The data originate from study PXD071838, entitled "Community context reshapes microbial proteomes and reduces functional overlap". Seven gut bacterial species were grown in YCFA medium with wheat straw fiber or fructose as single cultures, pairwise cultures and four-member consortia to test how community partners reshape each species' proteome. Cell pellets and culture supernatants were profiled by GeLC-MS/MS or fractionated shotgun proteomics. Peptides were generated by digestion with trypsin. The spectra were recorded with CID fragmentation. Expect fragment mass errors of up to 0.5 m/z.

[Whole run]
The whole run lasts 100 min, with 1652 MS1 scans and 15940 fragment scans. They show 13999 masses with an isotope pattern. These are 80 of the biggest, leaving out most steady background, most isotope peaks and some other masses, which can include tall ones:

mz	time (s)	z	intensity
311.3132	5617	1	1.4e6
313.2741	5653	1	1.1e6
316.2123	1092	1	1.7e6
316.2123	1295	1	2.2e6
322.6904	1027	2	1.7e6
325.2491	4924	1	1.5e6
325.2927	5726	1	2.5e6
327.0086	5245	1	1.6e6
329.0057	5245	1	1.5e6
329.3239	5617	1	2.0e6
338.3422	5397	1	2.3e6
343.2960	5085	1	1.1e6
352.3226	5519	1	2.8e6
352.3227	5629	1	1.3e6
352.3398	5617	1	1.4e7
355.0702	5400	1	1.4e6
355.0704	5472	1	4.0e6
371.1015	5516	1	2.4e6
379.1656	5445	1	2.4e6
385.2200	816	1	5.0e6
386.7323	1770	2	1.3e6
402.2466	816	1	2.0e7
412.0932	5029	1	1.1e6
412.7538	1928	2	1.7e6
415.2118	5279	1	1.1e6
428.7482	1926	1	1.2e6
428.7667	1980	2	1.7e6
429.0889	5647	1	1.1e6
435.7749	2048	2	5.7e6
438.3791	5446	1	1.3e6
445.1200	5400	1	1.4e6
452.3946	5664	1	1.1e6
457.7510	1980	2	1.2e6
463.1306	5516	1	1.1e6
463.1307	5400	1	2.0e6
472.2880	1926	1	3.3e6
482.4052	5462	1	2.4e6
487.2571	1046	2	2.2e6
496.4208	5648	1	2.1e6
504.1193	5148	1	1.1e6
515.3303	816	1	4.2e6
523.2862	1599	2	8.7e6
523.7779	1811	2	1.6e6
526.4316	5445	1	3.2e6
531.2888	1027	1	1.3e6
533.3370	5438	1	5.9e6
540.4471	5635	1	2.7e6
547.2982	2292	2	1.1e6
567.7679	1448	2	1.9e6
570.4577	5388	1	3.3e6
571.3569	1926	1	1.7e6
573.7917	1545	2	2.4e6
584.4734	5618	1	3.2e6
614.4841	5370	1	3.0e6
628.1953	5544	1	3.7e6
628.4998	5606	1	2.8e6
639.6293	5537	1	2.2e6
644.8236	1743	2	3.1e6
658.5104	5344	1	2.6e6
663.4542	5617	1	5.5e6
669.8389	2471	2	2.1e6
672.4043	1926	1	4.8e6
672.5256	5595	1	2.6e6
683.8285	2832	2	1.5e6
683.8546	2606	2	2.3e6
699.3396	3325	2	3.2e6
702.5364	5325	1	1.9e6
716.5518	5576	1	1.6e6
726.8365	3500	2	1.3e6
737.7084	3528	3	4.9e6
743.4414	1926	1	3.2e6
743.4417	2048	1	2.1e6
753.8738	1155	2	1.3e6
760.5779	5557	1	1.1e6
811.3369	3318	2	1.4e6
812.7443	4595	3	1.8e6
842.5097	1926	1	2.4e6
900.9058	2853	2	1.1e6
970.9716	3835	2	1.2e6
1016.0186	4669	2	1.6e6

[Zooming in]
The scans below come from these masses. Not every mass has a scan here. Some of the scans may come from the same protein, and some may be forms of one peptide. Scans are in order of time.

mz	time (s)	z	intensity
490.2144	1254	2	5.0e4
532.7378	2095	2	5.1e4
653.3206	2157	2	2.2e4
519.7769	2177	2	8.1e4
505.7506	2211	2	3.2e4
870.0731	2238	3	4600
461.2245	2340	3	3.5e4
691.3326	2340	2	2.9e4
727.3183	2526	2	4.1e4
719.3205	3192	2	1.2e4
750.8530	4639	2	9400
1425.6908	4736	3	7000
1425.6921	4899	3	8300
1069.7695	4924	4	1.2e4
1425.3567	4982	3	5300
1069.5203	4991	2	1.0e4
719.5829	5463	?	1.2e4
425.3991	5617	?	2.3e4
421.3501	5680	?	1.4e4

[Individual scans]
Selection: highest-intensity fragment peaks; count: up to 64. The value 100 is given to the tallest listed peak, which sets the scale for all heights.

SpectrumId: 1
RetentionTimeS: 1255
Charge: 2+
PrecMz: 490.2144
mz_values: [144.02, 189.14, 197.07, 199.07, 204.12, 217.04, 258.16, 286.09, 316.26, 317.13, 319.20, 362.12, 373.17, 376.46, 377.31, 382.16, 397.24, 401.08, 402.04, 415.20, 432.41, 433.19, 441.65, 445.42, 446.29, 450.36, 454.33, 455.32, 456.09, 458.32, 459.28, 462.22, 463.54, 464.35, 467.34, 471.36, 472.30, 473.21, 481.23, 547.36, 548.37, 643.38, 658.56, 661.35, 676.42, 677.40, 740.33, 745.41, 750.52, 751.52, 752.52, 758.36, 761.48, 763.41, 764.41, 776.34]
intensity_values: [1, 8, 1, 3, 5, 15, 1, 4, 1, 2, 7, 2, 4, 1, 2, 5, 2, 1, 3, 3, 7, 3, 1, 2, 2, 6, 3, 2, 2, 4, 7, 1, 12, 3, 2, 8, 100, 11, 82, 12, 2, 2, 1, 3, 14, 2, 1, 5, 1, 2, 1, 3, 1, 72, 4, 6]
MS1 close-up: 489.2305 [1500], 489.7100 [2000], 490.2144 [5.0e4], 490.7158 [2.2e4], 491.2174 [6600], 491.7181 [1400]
Call: DTSEDLDGK (prob. 99%)
Source protein: Putative cell wall binding repeat-containing protein (SAMN02745229_04032, A0A1M6G673, Butyrivibrio fibrisolvens)
Annotation:
  189.14 a2+
  199.07 b2-H2O+
  204.12 y2+
  217.04 b2+
  286.09 b3-H2O+
  319.20 y3+
  432.41 y4+
  481.23 precursor-H2O++
  547.36 y5+
  643.38 b6-H2O+
  661.35 b6+
  676.42 y6+
  677.40 y6+ isotope
  745.41 y7-H2O+
  758.36 b7-H2O+
  763.41 y7+
  764.41 y7+ isotope
  776.34 b7+

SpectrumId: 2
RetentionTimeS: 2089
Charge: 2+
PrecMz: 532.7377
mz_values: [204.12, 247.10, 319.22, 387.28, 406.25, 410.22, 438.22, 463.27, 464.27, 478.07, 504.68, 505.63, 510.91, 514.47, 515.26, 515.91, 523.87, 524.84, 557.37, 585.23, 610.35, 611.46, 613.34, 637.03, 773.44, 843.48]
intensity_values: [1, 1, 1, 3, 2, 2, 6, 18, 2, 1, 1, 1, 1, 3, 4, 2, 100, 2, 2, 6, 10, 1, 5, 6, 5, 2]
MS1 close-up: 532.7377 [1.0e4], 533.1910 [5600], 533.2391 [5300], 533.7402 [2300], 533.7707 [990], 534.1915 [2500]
Call: QYYFGSDGK (prob. 99%)
Source protein: Putative cell wall binding repeat-containing protein (SAMN02745229_04032, A0A1M6G673, Butyrivibrio fibrisolvens)
Annotation:
  319.22 y3+
  387.28 y7++
  438.22 b3-NH3+
  463.27 y5+
  464.27 y5+ isotope
  523.87 precursor-H2O++
  585.23 b4-NH3+
  610.35 y6+
  611.46 y6+ isotope
  773.44 y7+

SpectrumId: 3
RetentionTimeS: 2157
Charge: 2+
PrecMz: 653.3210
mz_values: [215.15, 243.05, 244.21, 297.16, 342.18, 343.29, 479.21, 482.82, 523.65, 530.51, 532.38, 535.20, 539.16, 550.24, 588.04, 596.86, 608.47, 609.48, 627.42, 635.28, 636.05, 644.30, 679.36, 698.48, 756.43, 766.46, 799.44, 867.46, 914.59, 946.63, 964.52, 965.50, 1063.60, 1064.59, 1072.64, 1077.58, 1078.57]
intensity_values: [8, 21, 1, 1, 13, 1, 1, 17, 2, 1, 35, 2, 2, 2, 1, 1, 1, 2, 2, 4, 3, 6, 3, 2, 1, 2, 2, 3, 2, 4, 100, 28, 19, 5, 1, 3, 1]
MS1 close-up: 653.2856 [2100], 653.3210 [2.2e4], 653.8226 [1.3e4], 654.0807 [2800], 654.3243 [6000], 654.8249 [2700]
Call: IEVPTSEANMSK (prob. 99%)
Source protein: Putative cell wall binding repeat-containing protein (SAMN02745229_04032, A0A1M6G673, Butyrivibrio fibrisolvens)
Annotation:
  215.15 a2+
  243.05 b2+
  342.18 b3+
  482.82 y9++
  532.38 y10++
  627.42 b6+
  644.30 precursor-H2O++
  679.36 y6+
  756.43 b7+
  766.46 y7+
  799.44 a8+
  867.46 y8+
  946.63 y9-H2O+
  964.52 y9+
  965.50 y9+ isotope
  1063.60 y10+
  1064.59 y10+ isotope

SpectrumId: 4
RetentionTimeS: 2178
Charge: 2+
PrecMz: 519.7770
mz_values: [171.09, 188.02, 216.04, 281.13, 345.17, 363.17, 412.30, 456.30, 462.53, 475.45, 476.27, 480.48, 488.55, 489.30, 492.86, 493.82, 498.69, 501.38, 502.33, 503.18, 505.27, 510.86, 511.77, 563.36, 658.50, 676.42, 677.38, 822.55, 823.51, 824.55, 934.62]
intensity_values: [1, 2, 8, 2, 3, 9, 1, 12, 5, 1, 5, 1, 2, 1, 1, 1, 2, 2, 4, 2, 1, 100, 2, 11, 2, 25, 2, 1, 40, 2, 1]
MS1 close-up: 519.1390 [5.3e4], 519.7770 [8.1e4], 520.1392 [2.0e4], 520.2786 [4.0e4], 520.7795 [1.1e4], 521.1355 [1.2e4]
Call: NTFITVSEK (prob. 99%)
Source protein: Putative cell wall binding repeat-containing protein (SAMN02745229_04032, A0A1M6G673, Butyrivibrio fibrisolvens)
Annotation:
  188.02 a2+
  216.04 b2+
  363.17 y3+ or b3+
  476.27 b4+
  510.86 precursor-H2O++
  563.36 y5+
  676.42 y6+ or b6+
  823.51 y7+
  824.55 y7+ isotope

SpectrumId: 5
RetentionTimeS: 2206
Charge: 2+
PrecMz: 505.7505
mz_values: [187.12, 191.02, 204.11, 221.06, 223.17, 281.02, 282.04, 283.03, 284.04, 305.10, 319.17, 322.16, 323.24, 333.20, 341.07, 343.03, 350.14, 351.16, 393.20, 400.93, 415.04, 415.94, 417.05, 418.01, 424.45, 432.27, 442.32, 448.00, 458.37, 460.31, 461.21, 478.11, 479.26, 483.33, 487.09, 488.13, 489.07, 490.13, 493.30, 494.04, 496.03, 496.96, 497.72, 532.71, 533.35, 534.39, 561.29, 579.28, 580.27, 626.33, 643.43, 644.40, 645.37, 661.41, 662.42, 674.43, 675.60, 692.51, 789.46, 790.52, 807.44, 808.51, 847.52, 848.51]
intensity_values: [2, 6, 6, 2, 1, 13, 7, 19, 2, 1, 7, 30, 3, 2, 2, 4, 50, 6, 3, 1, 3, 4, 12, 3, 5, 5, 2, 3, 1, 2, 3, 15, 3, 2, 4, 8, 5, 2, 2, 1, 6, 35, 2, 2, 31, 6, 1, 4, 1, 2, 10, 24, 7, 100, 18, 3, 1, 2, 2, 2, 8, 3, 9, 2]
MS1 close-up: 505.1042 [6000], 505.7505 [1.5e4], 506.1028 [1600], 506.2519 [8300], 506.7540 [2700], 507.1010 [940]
Call: YWQTIDGK (prob. 99%)
Source protein: Putative cell wall binding repeat-containing protein (SAMN02745229_04032, A0A1M6G673, Butyrivibrio fibrisolvens)
Annotation:
  187.12 y2-NH3+
  204.11 y2+
  319.17 y3+
  322.16 a2+
  350.14 b2+
  351.16 b2+ isotope
  432.27 y4+
  461.21 b3-NH3+
  478.11 b3+
  479.26 b3+ isotope
  496.96 precursor-H2O++
  533.35 y5+
  534.39 y5+ isotope
  579.28 b4+
  580.27 b4+ isotope
  643.43 y6-H2O+
  644.40 y6-NH3+
  645.37 y6-NH3+ isotope
  661.41 y6+
  662.42 y6+ isotope
  674.43 b5-H2O+
  675.60 b5-H2O+ isotope
  692.51 b5+
  807.44 b6+
  808.51 b6+ isotope
  847.52 y7+
  848.51 y7+ isotope

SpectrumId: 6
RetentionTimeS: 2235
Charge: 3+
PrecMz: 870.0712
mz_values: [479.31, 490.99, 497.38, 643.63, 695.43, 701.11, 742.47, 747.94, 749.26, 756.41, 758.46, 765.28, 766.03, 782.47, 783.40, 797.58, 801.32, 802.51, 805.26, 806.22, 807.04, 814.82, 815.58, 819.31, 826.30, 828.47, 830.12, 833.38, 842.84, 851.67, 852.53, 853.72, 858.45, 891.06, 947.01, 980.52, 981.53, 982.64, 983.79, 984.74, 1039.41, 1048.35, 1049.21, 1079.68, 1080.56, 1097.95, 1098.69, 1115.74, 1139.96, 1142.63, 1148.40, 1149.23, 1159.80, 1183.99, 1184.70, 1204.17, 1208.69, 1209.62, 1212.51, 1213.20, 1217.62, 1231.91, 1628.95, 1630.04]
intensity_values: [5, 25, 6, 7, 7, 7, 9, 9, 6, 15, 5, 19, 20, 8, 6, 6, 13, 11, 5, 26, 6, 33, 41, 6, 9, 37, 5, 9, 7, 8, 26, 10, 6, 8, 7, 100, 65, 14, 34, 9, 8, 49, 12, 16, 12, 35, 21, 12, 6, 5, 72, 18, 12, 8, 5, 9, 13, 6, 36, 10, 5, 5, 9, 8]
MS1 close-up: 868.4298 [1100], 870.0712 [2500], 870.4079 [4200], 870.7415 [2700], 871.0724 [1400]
Call: NAGATVEGQN[+0.9840]SEKIEVPTSEANM[+15.9949]SK (prob. 80%); or NAGATVEGQ[+0.9840]NSEKIEVPTSEANM[+15.9949]SK (prob. 15%)
Source protein: Putative cell wall binding repeat-containing protein (SAMN02745229_04032, A0A1M6G673, Butyrivibrio fibrisolvens)
Annotation under the best match:
  490.99 y9++
  497.38 b6-NH3+
  695.43 y6+
  701.11 b14++
  756.41 b15-H2O++
  765.28 b15++ or y7-NH3+
  782.47 y7+
  806.22 b16-H2O++
  814.82 b16++
  828.47 b9+
  833.38 y15++
  891.06 y16++
  980.52 y9+
  981.53 y9+ isotope
  983.79 y18++
  1048.35 y19++
  1079.68 y10+
  1080.56 y10+ isotope
  1097.95 y20++
  1142.63 b12-NH3+
  1148.40 y21++
  1208.69 y11+
  1209.62 y11+ isotope
  1212.51 y23++
  1231.91 b24++
  1628.95 b16+
  1630.04 b16+ isotope

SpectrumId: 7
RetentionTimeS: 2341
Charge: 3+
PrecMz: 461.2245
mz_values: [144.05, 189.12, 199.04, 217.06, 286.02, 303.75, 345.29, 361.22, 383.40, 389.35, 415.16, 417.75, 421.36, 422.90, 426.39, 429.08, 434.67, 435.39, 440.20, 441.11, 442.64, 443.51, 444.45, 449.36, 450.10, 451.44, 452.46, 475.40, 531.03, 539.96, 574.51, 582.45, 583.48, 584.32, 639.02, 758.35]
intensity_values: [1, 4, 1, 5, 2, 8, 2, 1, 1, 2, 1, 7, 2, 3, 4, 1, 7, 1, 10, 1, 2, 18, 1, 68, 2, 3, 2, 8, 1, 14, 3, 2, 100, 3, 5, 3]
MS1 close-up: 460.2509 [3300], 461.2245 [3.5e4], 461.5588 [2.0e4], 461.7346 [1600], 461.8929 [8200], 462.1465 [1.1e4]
Call: DTSEDLDGKFVR (prob. 99%)
Source protein: Putative cell wall binding repeat-containing protein (SAMN02745229_04032, A0A1M6G673, Butyrivibrio fibrisolvens)
Annotation:
  189.12 a2+
  217.06 b2+
  286.02 b3-H2O+
  303.75 y5++
  475.40 y8++
  539.96 y9++
  574.51 y10-H2O++
  583.48 y10++
  758.35 b7-H2O+

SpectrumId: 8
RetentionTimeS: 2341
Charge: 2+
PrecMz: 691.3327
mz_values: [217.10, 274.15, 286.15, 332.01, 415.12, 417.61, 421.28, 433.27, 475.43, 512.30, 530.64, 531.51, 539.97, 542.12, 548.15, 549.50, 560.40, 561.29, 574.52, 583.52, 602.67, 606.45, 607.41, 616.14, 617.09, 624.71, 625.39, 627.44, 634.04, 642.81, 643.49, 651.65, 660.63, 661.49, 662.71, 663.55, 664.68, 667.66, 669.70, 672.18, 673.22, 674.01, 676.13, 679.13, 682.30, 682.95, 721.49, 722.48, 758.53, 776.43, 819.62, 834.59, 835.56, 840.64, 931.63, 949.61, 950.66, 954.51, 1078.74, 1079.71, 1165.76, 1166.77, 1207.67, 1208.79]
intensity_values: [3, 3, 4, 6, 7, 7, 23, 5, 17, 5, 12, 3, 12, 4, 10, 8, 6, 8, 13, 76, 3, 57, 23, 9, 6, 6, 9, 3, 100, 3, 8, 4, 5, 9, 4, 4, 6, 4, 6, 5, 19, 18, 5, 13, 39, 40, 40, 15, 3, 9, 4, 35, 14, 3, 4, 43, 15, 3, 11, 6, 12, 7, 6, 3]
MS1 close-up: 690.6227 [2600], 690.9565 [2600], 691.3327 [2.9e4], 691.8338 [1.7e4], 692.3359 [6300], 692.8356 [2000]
The same neutral mass as scan 7, in a different charge state and at about the same time. Shared peaks include scan 7's b2+, y8++, y9++ and y10++.
Call: DTSEDLDGKFVR (prob. 99%)
Source protein: Putative cell wall binding repeat-containing protein (SAMN02745229_04032, A0A1M6G673, Butyrivibrio fibrisolvens)
Annotation:
  217.10 b2+
  274.15 y2+
  286.15 b3-H2O+
  415.12 b4-H2O+
  421.28 y3+
  433.27 b4+
  475.43 y8++
  539.97 y9++
  548.15 b5+
  549.50 y4+
  574.52 y10-H2O++
  583.52 y10++
  606.45 y5+
  607.41 y5+ isotope
  634.04 y11++
  643.49 b6-H2O+
  661.49 b6+
  682.30 precursor-H2O++
  721.49 y6+
  722.48 y6+ isotope
  776.43 b7+
  834.59 y7+
  835.56 y7+ isotope
  931.63 y8-H2O+
  949.61 y8+
  950.66 y8+ isotope
  1078.74 y9+
  1079.71 y9+ isotope
  1165.76 y10+
  1166.77 y10+ isotope
  1207.67 b11+
  1208.79 b11+ isotope

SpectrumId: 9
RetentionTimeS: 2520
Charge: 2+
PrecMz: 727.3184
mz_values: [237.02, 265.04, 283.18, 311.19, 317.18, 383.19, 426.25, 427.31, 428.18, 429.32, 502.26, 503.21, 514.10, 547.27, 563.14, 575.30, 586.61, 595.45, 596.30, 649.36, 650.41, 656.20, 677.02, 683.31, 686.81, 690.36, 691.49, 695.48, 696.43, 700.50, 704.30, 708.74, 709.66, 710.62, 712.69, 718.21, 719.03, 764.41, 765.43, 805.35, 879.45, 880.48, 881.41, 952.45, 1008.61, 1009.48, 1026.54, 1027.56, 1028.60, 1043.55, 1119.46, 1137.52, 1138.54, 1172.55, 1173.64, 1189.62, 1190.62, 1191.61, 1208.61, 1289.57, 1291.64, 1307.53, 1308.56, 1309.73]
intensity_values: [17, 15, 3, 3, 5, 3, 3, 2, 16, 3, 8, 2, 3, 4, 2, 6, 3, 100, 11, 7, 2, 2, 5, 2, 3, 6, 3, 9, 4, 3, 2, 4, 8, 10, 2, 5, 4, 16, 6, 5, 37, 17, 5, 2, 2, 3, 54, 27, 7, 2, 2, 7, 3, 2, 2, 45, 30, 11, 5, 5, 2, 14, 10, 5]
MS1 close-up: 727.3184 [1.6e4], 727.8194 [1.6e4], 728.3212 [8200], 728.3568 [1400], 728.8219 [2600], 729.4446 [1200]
Call: TYYFDDM[+15.9949]GQAVK (prob. 99%)
Source protein: Putative cell wall binding repeat-containing protein (SAMN02745229_04032, A0A1M6G673, Butyrivibrio fibrisolvens)
Annotation:
  237.02 a2+
  265.04 b2+
  317.18 y3+
  428.18 b3+
  429.32 b3+ isotope
  502.26 y5+
  503.21 y5+ isotope
  547.27 a4+
  575.30 b4+
  595.45 y10++
  649.36 y6+
  650.41 y6+ isotope
  677.02 y11++
  690.36 b5+
  691.49 b5+ isotope
  764.41 y7+
  765.43 y7+ isotope
  805.35 b6+
  879.45 y8+
  880.48 y8+ isotope
  952.45 b7+
  1008.61 y9-H2O+
  1026.54 y9+
  1027.56 y9+ isotope
  1119.46 b9-H2O+
  1137.52 b9+
  1138.54 b9+ isotope
  1172.55 y10-NH3+
  1173.64 y10-NH3+ isotope
  1189.62 y10+
  1190.62 y10+ isotope
  1208.61 b10+
  1289.57 b11-H2O+
  1307.53 b11+
  1308.56 b11+ isotope

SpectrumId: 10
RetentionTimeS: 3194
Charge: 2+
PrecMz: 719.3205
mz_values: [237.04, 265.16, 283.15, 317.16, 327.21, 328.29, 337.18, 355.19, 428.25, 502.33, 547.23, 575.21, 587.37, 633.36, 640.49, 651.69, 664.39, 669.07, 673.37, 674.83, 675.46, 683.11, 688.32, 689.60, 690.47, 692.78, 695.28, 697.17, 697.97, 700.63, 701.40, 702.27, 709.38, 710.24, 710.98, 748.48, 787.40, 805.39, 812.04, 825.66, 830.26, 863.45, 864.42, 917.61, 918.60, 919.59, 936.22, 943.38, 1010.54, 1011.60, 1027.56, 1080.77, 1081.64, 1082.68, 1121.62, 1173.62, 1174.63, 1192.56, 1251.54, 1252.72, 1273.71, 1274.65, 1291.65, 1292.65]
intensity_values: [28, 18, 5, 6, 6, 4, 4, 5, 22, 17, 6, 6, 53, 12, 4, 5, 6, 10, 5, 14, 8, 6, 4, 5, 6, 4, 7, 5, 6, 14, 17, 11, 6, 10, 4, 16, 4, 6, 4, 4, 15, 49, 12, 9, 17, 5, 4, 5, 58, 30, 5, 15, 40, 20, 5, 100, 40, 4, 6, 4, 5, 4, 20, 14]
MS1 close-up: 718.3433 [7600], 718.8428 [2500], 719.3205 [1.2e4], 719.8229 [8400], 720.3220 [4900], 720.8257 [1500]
Relative to scan 9, this peptide measures about 16.00 Da lighter. Recurring here: scan 9's b2+, b3+, b4+, b5+, b6+ and y5+. Moved by the same mass: scan 9's b9+ to 1121.62, b10+ to 1192.56, b11+ to 1291.65, y6+ to 633.36, y7+ to 748.48.
Call: TYYFDDMGQAVK (prob. 99%)
Source protein: Putative cell wall binding repeat-containing protein (SAMN02745229_04032, A0A1M6G673, Butyrivibrio fibrisolvens)
Annotation:
  237.04 a2+
  265.16 b2+
  428.25 b3+
  502.33 y5+
  547.23 a4+
  575.21 b4+
  587.37 y10++
  633.36 y6+
  669.07 y11++
  690.47 b5+
  710.24 precursor-H2O++
  748.48 y7+
  787.40 b6-H2O+
  805.39 b6+
  863.45 y8+
  864.42 y8+ isotope
  1010.54 y9+
  1011.60 y9+ isotope
  1121.62 b9+
  1173.62 y10+
  1174.63 y10+ isotope
  1192.56 b10+
  1273.71 b11-H2O+
  1291.65 b11+
  1292.65 b11+ isotope

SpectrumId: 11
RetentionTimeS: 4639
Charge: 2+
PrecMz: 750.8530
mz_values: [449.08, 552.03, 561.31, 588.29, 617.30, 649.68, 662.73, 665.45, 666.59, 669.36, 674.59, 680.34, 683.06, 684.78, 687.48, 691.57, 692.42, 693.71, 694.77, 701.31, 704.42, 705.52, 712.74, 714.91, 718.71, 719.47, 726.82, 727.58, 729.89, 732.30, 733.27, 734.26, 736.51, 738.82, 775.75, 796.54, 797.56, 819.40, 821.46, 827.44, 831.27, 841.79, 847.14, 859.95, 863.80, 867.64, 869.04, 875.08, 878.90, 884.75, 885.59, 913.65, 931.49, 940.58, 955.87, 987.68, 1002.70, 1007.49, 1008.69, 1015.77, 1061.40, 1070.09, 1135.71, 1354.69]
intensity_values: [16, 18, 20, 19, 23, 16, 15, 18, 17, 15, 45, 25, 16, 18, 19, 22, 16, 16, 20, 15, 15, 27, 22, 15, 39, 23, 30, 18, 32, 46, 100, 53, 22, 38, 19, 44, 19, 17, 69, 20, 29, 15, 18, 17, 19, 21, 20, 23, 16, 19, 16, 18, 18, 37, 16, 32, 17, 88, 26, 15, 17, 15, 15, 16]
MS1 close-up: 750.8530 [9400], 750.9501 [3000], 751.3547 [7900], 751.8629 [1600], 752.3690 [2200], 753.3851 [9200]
Call: DSYQWFLDEGLK (prob. 99%)
Source protein: DNA-directed RNA polymerase subunit beta (rpoB, C6LGX4, Marvinbryantia formatexigens)
Annotation:
  561.31 y5+
  674.59 y6+
  680.34 b5+
  821.46 y7+
  827.44 b6+
  940.58 b7+
  1007.49 y8+
  1008.69 y8+ isotope
  1135.71 y9+
  1354.69 b11+

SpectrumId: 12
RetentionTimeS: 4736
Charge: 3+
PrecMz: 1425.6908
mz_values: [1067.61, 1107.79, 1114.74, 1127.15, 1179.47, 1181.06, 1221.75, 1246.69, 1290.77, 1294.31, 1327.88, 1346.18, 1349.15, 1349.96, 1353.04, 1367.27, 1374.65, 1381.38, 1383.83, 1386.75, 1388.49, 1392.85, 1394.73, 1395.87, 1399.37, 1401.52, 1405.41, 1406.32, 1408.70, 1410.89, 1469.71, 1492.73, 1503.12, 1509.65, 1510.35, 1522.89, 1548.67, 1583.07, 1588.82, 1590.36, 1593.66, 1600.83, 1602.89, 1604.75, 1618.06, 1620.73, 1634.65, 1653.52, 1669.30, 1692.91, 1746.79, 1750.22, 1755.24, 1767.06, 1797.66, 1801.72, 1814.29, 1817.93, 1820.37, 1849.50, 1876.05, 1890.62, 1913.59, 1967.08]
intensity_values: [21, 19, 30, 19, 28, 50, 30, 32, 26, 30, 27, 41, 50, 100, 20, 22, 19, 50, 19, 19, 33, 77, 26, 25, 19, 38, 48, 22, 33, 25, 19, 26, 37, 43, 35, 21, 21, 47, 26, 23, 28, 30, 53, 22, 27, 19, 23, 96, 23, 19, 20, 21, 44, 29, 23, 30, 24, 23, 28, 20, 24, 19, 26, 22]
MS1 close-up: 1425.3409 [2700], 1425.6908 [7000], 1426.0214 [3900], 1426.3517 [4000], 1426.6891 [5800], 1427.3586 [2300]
Call: ISSYGEEGFTGELDVTVEFTFTDN[+0.9840]NELVIEYLATTNKK (prob. 45%); or ISSYGEEGFTGELDVTVEFTFTDNN[+0.9840]ELVIEYLATTNKK (prob. 35%)
Source protein: Aldose 1-epimerase (PRMUPPPA20_09420, A0A1M7JJE0, Xylanibacter ruminicola), if the peptide is right
Annotation under the best match:
  1067.61 y9+
  1346.18 y23++
  1392.85 y12+
  1509.65 y26++
  1548.67 b28++
  1602.89 y28++
  1604.75 b29++
  1653.52 y29++
  1669.30 b30++
  1755.24 y31++
  1820.37 y32++
  1967.08 y17+

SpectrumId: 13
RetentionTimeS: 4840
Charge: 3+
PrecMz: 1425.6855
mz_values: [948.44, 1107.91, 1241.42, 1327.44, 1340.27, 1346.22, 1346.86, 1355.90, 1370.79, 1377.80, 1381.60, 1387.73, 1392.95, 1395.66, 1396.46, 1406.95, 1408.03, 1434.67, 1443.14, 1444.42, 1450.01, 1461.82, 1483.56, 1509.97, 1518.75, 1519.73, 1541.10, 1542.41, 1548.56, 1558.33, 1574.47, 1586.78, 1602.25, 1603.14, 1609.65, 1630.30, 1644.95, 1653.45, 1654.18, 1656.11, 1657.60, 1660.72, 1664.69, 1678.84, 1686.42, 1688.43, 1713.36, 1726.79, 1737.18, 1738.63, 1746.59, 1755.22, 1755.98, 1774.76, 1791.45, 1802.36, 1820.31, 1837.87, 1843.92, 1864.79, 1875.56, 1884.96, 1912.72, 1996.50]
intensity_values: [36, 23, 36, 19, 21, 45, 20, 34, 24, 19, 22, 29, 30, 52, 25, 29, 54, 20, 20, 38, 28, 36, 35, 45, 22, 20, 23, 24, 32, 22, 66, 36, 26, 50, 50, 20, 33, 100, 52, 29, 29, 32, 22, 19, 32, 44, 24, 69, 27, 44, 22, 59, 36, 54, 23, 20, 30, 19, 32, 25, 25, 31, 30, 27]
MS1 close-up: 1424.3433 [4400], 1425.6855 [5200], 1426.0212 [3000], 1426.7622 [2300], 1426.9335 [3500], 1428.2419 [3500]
Call: ISSYGEEGFTGELDVTVEFTFTDNN[+0.9840]ELVIEYLATTNKK (prob. 30%); or ISSYGEEGFTGELDVTVEFTFTDN[+0.9840]NELVIEYLATTNKK (prob. 30%); or ISSYGEEGFTGELDVTVEFTFTDNNELVIEYLATTN[+0.9840]KK (prob. 15%)
Source protein: Aldose 1-epimerase (PRMUPPPA20_09420, A0A1M7JJE0, Xylanibacter ruminicola), if the peptide is right
Annotation under the best match:
  1107.91 y19++
  1346.22 y23++
  1370.79 b13+
  1377.80 b25++
  1392.95 y12+
  1395.66 y24++
  1509.97 y26++
  1548.56 b28++
  1574.47 y27++
  1603.14 y28++
  1653.45 y29++
  1726.79 y30++
  1746.59 y31-H2O++
  1755.22 y31++
  1820.31 y32++
  1875.56 y33-H2O++
  1912.72 y34++

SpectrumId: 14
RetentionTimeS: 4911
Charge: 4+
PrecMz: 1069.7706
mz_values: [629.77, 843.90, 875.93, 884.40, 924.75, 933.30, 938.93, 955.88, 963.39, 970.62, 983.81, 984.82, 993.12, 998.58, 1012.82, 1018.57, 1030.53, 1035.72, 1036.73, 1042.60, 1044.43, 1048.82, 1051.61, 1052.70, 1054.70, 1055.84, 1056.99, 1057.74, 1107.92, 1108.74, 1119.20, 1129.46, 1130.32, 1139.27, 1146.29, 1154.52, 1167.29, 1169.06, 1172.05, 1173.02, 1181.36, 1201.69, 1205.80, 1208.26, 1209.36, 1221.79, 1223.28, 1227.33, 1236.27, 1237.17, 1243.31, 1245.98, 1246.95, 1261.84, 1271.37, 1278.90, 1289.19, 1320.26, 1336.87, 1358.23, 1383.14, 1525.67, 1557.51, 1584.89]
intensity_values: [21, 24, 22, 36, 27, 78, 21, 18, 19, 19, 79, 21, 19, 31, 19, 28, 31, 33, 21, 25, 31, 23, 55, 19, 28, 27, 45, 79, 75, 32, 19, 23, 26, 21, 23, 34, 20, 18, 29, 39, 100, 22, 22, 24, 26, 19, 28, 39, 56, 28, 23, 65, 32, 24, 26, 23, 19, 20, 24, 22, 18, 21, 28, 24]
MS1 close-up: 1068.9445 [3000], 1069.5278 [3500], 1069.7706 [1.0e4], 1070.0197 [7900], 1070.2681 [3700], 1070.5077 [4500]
Call: ISSYGEEGFTGELDVTVEFTFTDNNELVIEYLATTNKK isolated at M+2 (prob. 50%); or ISSYGEEGFTGELDVTVEFTFTDNN[+0.9840]ELVIEYLATTNKK isolated at M+1 (prob. 15%); or ISSYGEEGFTGELDVTVEFTFTDN[+0.9840]NELVIEYLATTNKK isolated at M+1 (prob. 15%); or ISSYGEEGFTGELDVTVEFTFTDNNELVIEYLATTN[+0.9840]KK isolated at M+1 (prob. 10%)
Source protein: Aldose 1-epimerase (PRMUPPPA20_09420, A0A1M7JJE0, Xylanibacter ruminicola)
Annotation under the best match:
  933.30 y16++
  983.81 y17++
  1056.99 y18++
  1107.92 y19++
  1181.36 y20++
  1205.80 b22++
  1245.98 y21++
  1320.26 b24++
  1584.89 b15+

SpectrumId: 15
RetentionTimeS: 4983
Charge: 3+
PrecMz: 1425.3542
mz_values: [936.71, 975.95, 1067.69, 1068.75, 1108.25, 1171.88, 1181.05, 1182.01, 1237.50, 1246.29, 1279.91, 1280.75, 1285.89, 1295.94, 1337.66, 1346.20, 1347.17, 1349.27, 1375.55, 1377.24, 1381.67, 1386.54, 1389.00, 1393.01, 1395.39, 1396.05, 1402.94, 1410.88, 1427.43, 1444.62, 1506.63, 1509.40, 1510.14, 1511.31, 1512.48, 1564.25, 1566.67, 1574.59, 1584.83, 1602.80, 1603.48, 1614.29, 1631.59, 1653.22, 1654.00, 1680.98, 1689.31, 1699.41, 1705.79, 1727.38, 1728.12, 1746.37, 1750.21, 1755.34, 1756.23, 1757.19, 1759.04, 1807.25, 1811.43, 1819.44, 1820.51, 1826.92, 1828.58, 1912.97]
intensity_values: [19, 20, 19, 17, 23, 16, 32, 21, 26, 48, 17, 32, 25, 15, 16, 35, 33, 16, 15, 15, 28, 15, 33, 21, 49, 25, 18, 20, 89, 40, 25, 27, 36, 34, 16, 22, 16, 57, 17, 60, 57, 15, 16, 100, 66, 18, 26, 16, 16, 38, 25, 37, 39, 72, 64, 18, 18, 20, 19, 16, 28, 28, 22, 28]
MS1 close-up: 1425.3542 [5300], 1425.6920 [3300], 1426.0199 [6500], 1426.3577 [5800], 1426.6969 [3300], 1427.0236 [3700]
Call: ISSYGEEGFTGELDVTVEFTFTDNNELVIEYLATTNKK (prob. 90%)
Source protein: Aldose 1-epimerase (PRMUPPPA20_09420, A0A1M7JJE0, Xylanibacter ruminicola)
Annotation:
  1067.69 y9+
  1181.05 y20++
  1279.91 y11+
  1377.24 b25++
  1393.01 y12+
  1395.39 y24++
  1509.40 y26++
  1566.67 b15-H2O+
  1584.83 b15+
  1602.80 y28++
  1653.22 y29++
  1750.21 b31++ or y15+
  1755.34 y31++
  1807.25 b32++
  1819.44 y32++

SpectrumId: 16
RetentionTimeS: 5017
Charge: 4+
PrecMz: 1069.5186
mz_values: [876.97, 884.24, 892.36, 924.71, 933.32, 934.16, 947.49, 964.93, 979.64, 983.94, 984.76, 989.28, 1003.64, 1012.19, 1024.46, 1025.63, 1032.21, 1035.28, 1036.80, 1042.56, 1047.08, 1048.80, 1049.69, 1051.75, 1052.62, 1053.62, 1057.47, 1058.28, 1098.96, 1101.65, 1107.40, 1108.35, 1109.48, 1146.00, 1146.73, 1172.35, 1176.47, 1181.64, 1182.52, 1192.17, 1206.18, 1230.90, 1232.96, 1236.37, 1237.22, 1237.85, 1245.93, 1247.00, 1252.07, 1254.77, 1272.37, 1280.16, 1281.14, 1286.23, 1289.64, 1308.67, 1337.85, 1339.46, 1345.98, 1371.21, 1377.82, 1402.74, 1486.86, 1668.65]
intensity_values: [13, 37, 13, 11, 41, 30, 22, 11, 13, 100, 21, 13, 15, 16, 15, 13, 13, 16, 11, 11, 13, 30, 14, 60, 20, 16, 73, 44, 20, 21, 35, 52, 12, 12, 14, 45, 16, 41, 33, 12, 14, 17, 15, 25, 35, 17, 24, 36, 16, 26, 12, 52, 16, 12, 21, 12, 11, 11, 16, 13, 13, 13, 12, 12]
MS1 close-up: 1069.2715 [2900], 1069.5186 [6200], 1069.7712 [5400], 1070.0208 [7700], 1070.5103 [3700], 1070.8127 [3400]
Call: ISSYGEEGFTGELDVTVEFTFTDN[+0.9840]NELVIEYLATTNKK (prob. 20%); or ISSYGEEGFTGELDVTVEFTFTDNN[+0.9840]ELVIEYLATTNKK (prob. 20%); or ISSYGEEGFTGELDVTVEFTFTDNNELVIEYLATTN[+0.9840]KK (prob. 15%)
Source protein: Aldose 1-epimerase (PRMUPPPA20_09420, A0A1M7JJE0, Xylanibacter ruminicola), if the peptide is right
Annotation under the best match:
  983.94 y17++
  1057.47 y18++
  1108.35 y19++
  1181.64 y20++
  1377.82 b25++

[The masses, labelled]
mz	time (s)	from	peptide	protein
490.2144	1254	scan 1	DTSEDLDGK	Putative cell wall binding repeat-containing protein (A0A1M6G673)
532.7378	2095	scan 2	QYYFGSDGK	Putative cell wall binding repeat-containing protein (A0A1M6G673)
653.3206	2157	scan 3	IEVPTSEANMSK	Putative cell wall binding repeat-containing protein (A0A1M6G673)
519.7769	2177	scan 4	NTFITVSEK	Putative cell wall binding repeat-containing protein (A0A1M6G673)
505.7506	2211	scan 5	YWQTIDGK	Putative cell wall binding repeat-containing protein (A0A1M6G673)
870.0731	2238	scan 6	NAGATVEGQN[+0.9840]SEKIEVPTSEANM[+15.9949]SK (site uncertain)	Putative cell wall binding repeat-containing protein (A0A1M6G673)
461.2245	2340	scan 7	DTSEDLDGKFVR	Putative cell wall binding repeat-containing protein (A0A1M6G673)
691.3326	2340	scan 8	DTSEDLDGKFVR	Putative cell wall binding repeat-containing protein (A0A1M6G673)
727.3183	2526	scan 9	TYYFDDM[+15.9949]GQAVK	Putative cell wall binding repeat-containing protein (A0A1M6G673)
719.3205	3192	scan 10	TYYFDDMGQAVK	Putative cell wall binding repeat-containing protein (A0A1M6G673)
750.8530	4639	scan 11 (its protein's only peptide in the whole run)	DSYQWFLDEGLK	rpoB (rests on one peptide)
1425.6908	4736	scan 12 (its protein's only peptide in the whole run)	ISSYGEEGFTGELDVTVEFTFTDN[+0.9840]NELVIEYLATTNKK (only a guess)	Aldose 1-epimerase (A0A1M7JJE0), if the peptide is right (rests on one peptide)
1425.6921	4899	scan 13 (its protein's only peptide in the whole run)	ISSYGEEGFTGELDVTVEFTFTDNN[+0.9840]ELVIEYLATTNKK (only a guess)	Aldose 1-epimerase (A0A1M7JJE0), if the peptide is right (rests on one peptide)
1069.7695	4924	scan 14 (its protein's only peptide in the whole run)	ISSYGEEGFTGELDVTVEFTFTDNNELVIEYLATTNKK isolated at M+2 (uncertain)	Aldose 1-epimerase (A0A1M7JJE0) (rests on one peptide)
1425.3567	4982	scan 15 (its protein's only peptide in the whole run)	ISSYGEEGFTGELDVTVEFTFTDNNELVIEYLATTNKK	Aldose 1-epimerase (A0A1M7JJE0) (rests on one peptide)
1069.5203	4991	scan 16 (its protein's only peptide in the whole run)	ISSYGEEGFTGELDVTVEFTFTDN[+0.9840]NELVIEYLATTNKK (only a guess)	Aldose 1-epimerase (A0A1M7JJE0), if the peptide is right (rests on one peptide)
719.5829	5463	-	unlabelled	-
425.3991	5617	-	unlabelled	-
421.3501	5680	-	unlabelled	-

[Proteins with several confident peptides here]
- Scans 1, 2, 3, 4, 5, 6, 7, 8, 9 and 10: 8 peptides of Putative cell wall binding repeat-containing protein (SAMN02745229_04032, A0A1M6G673, Butyrivibrio fibrisolvens). These scans cover residues 1824-1860, 1897-1917 and 2028-2044 of its 2089 residues.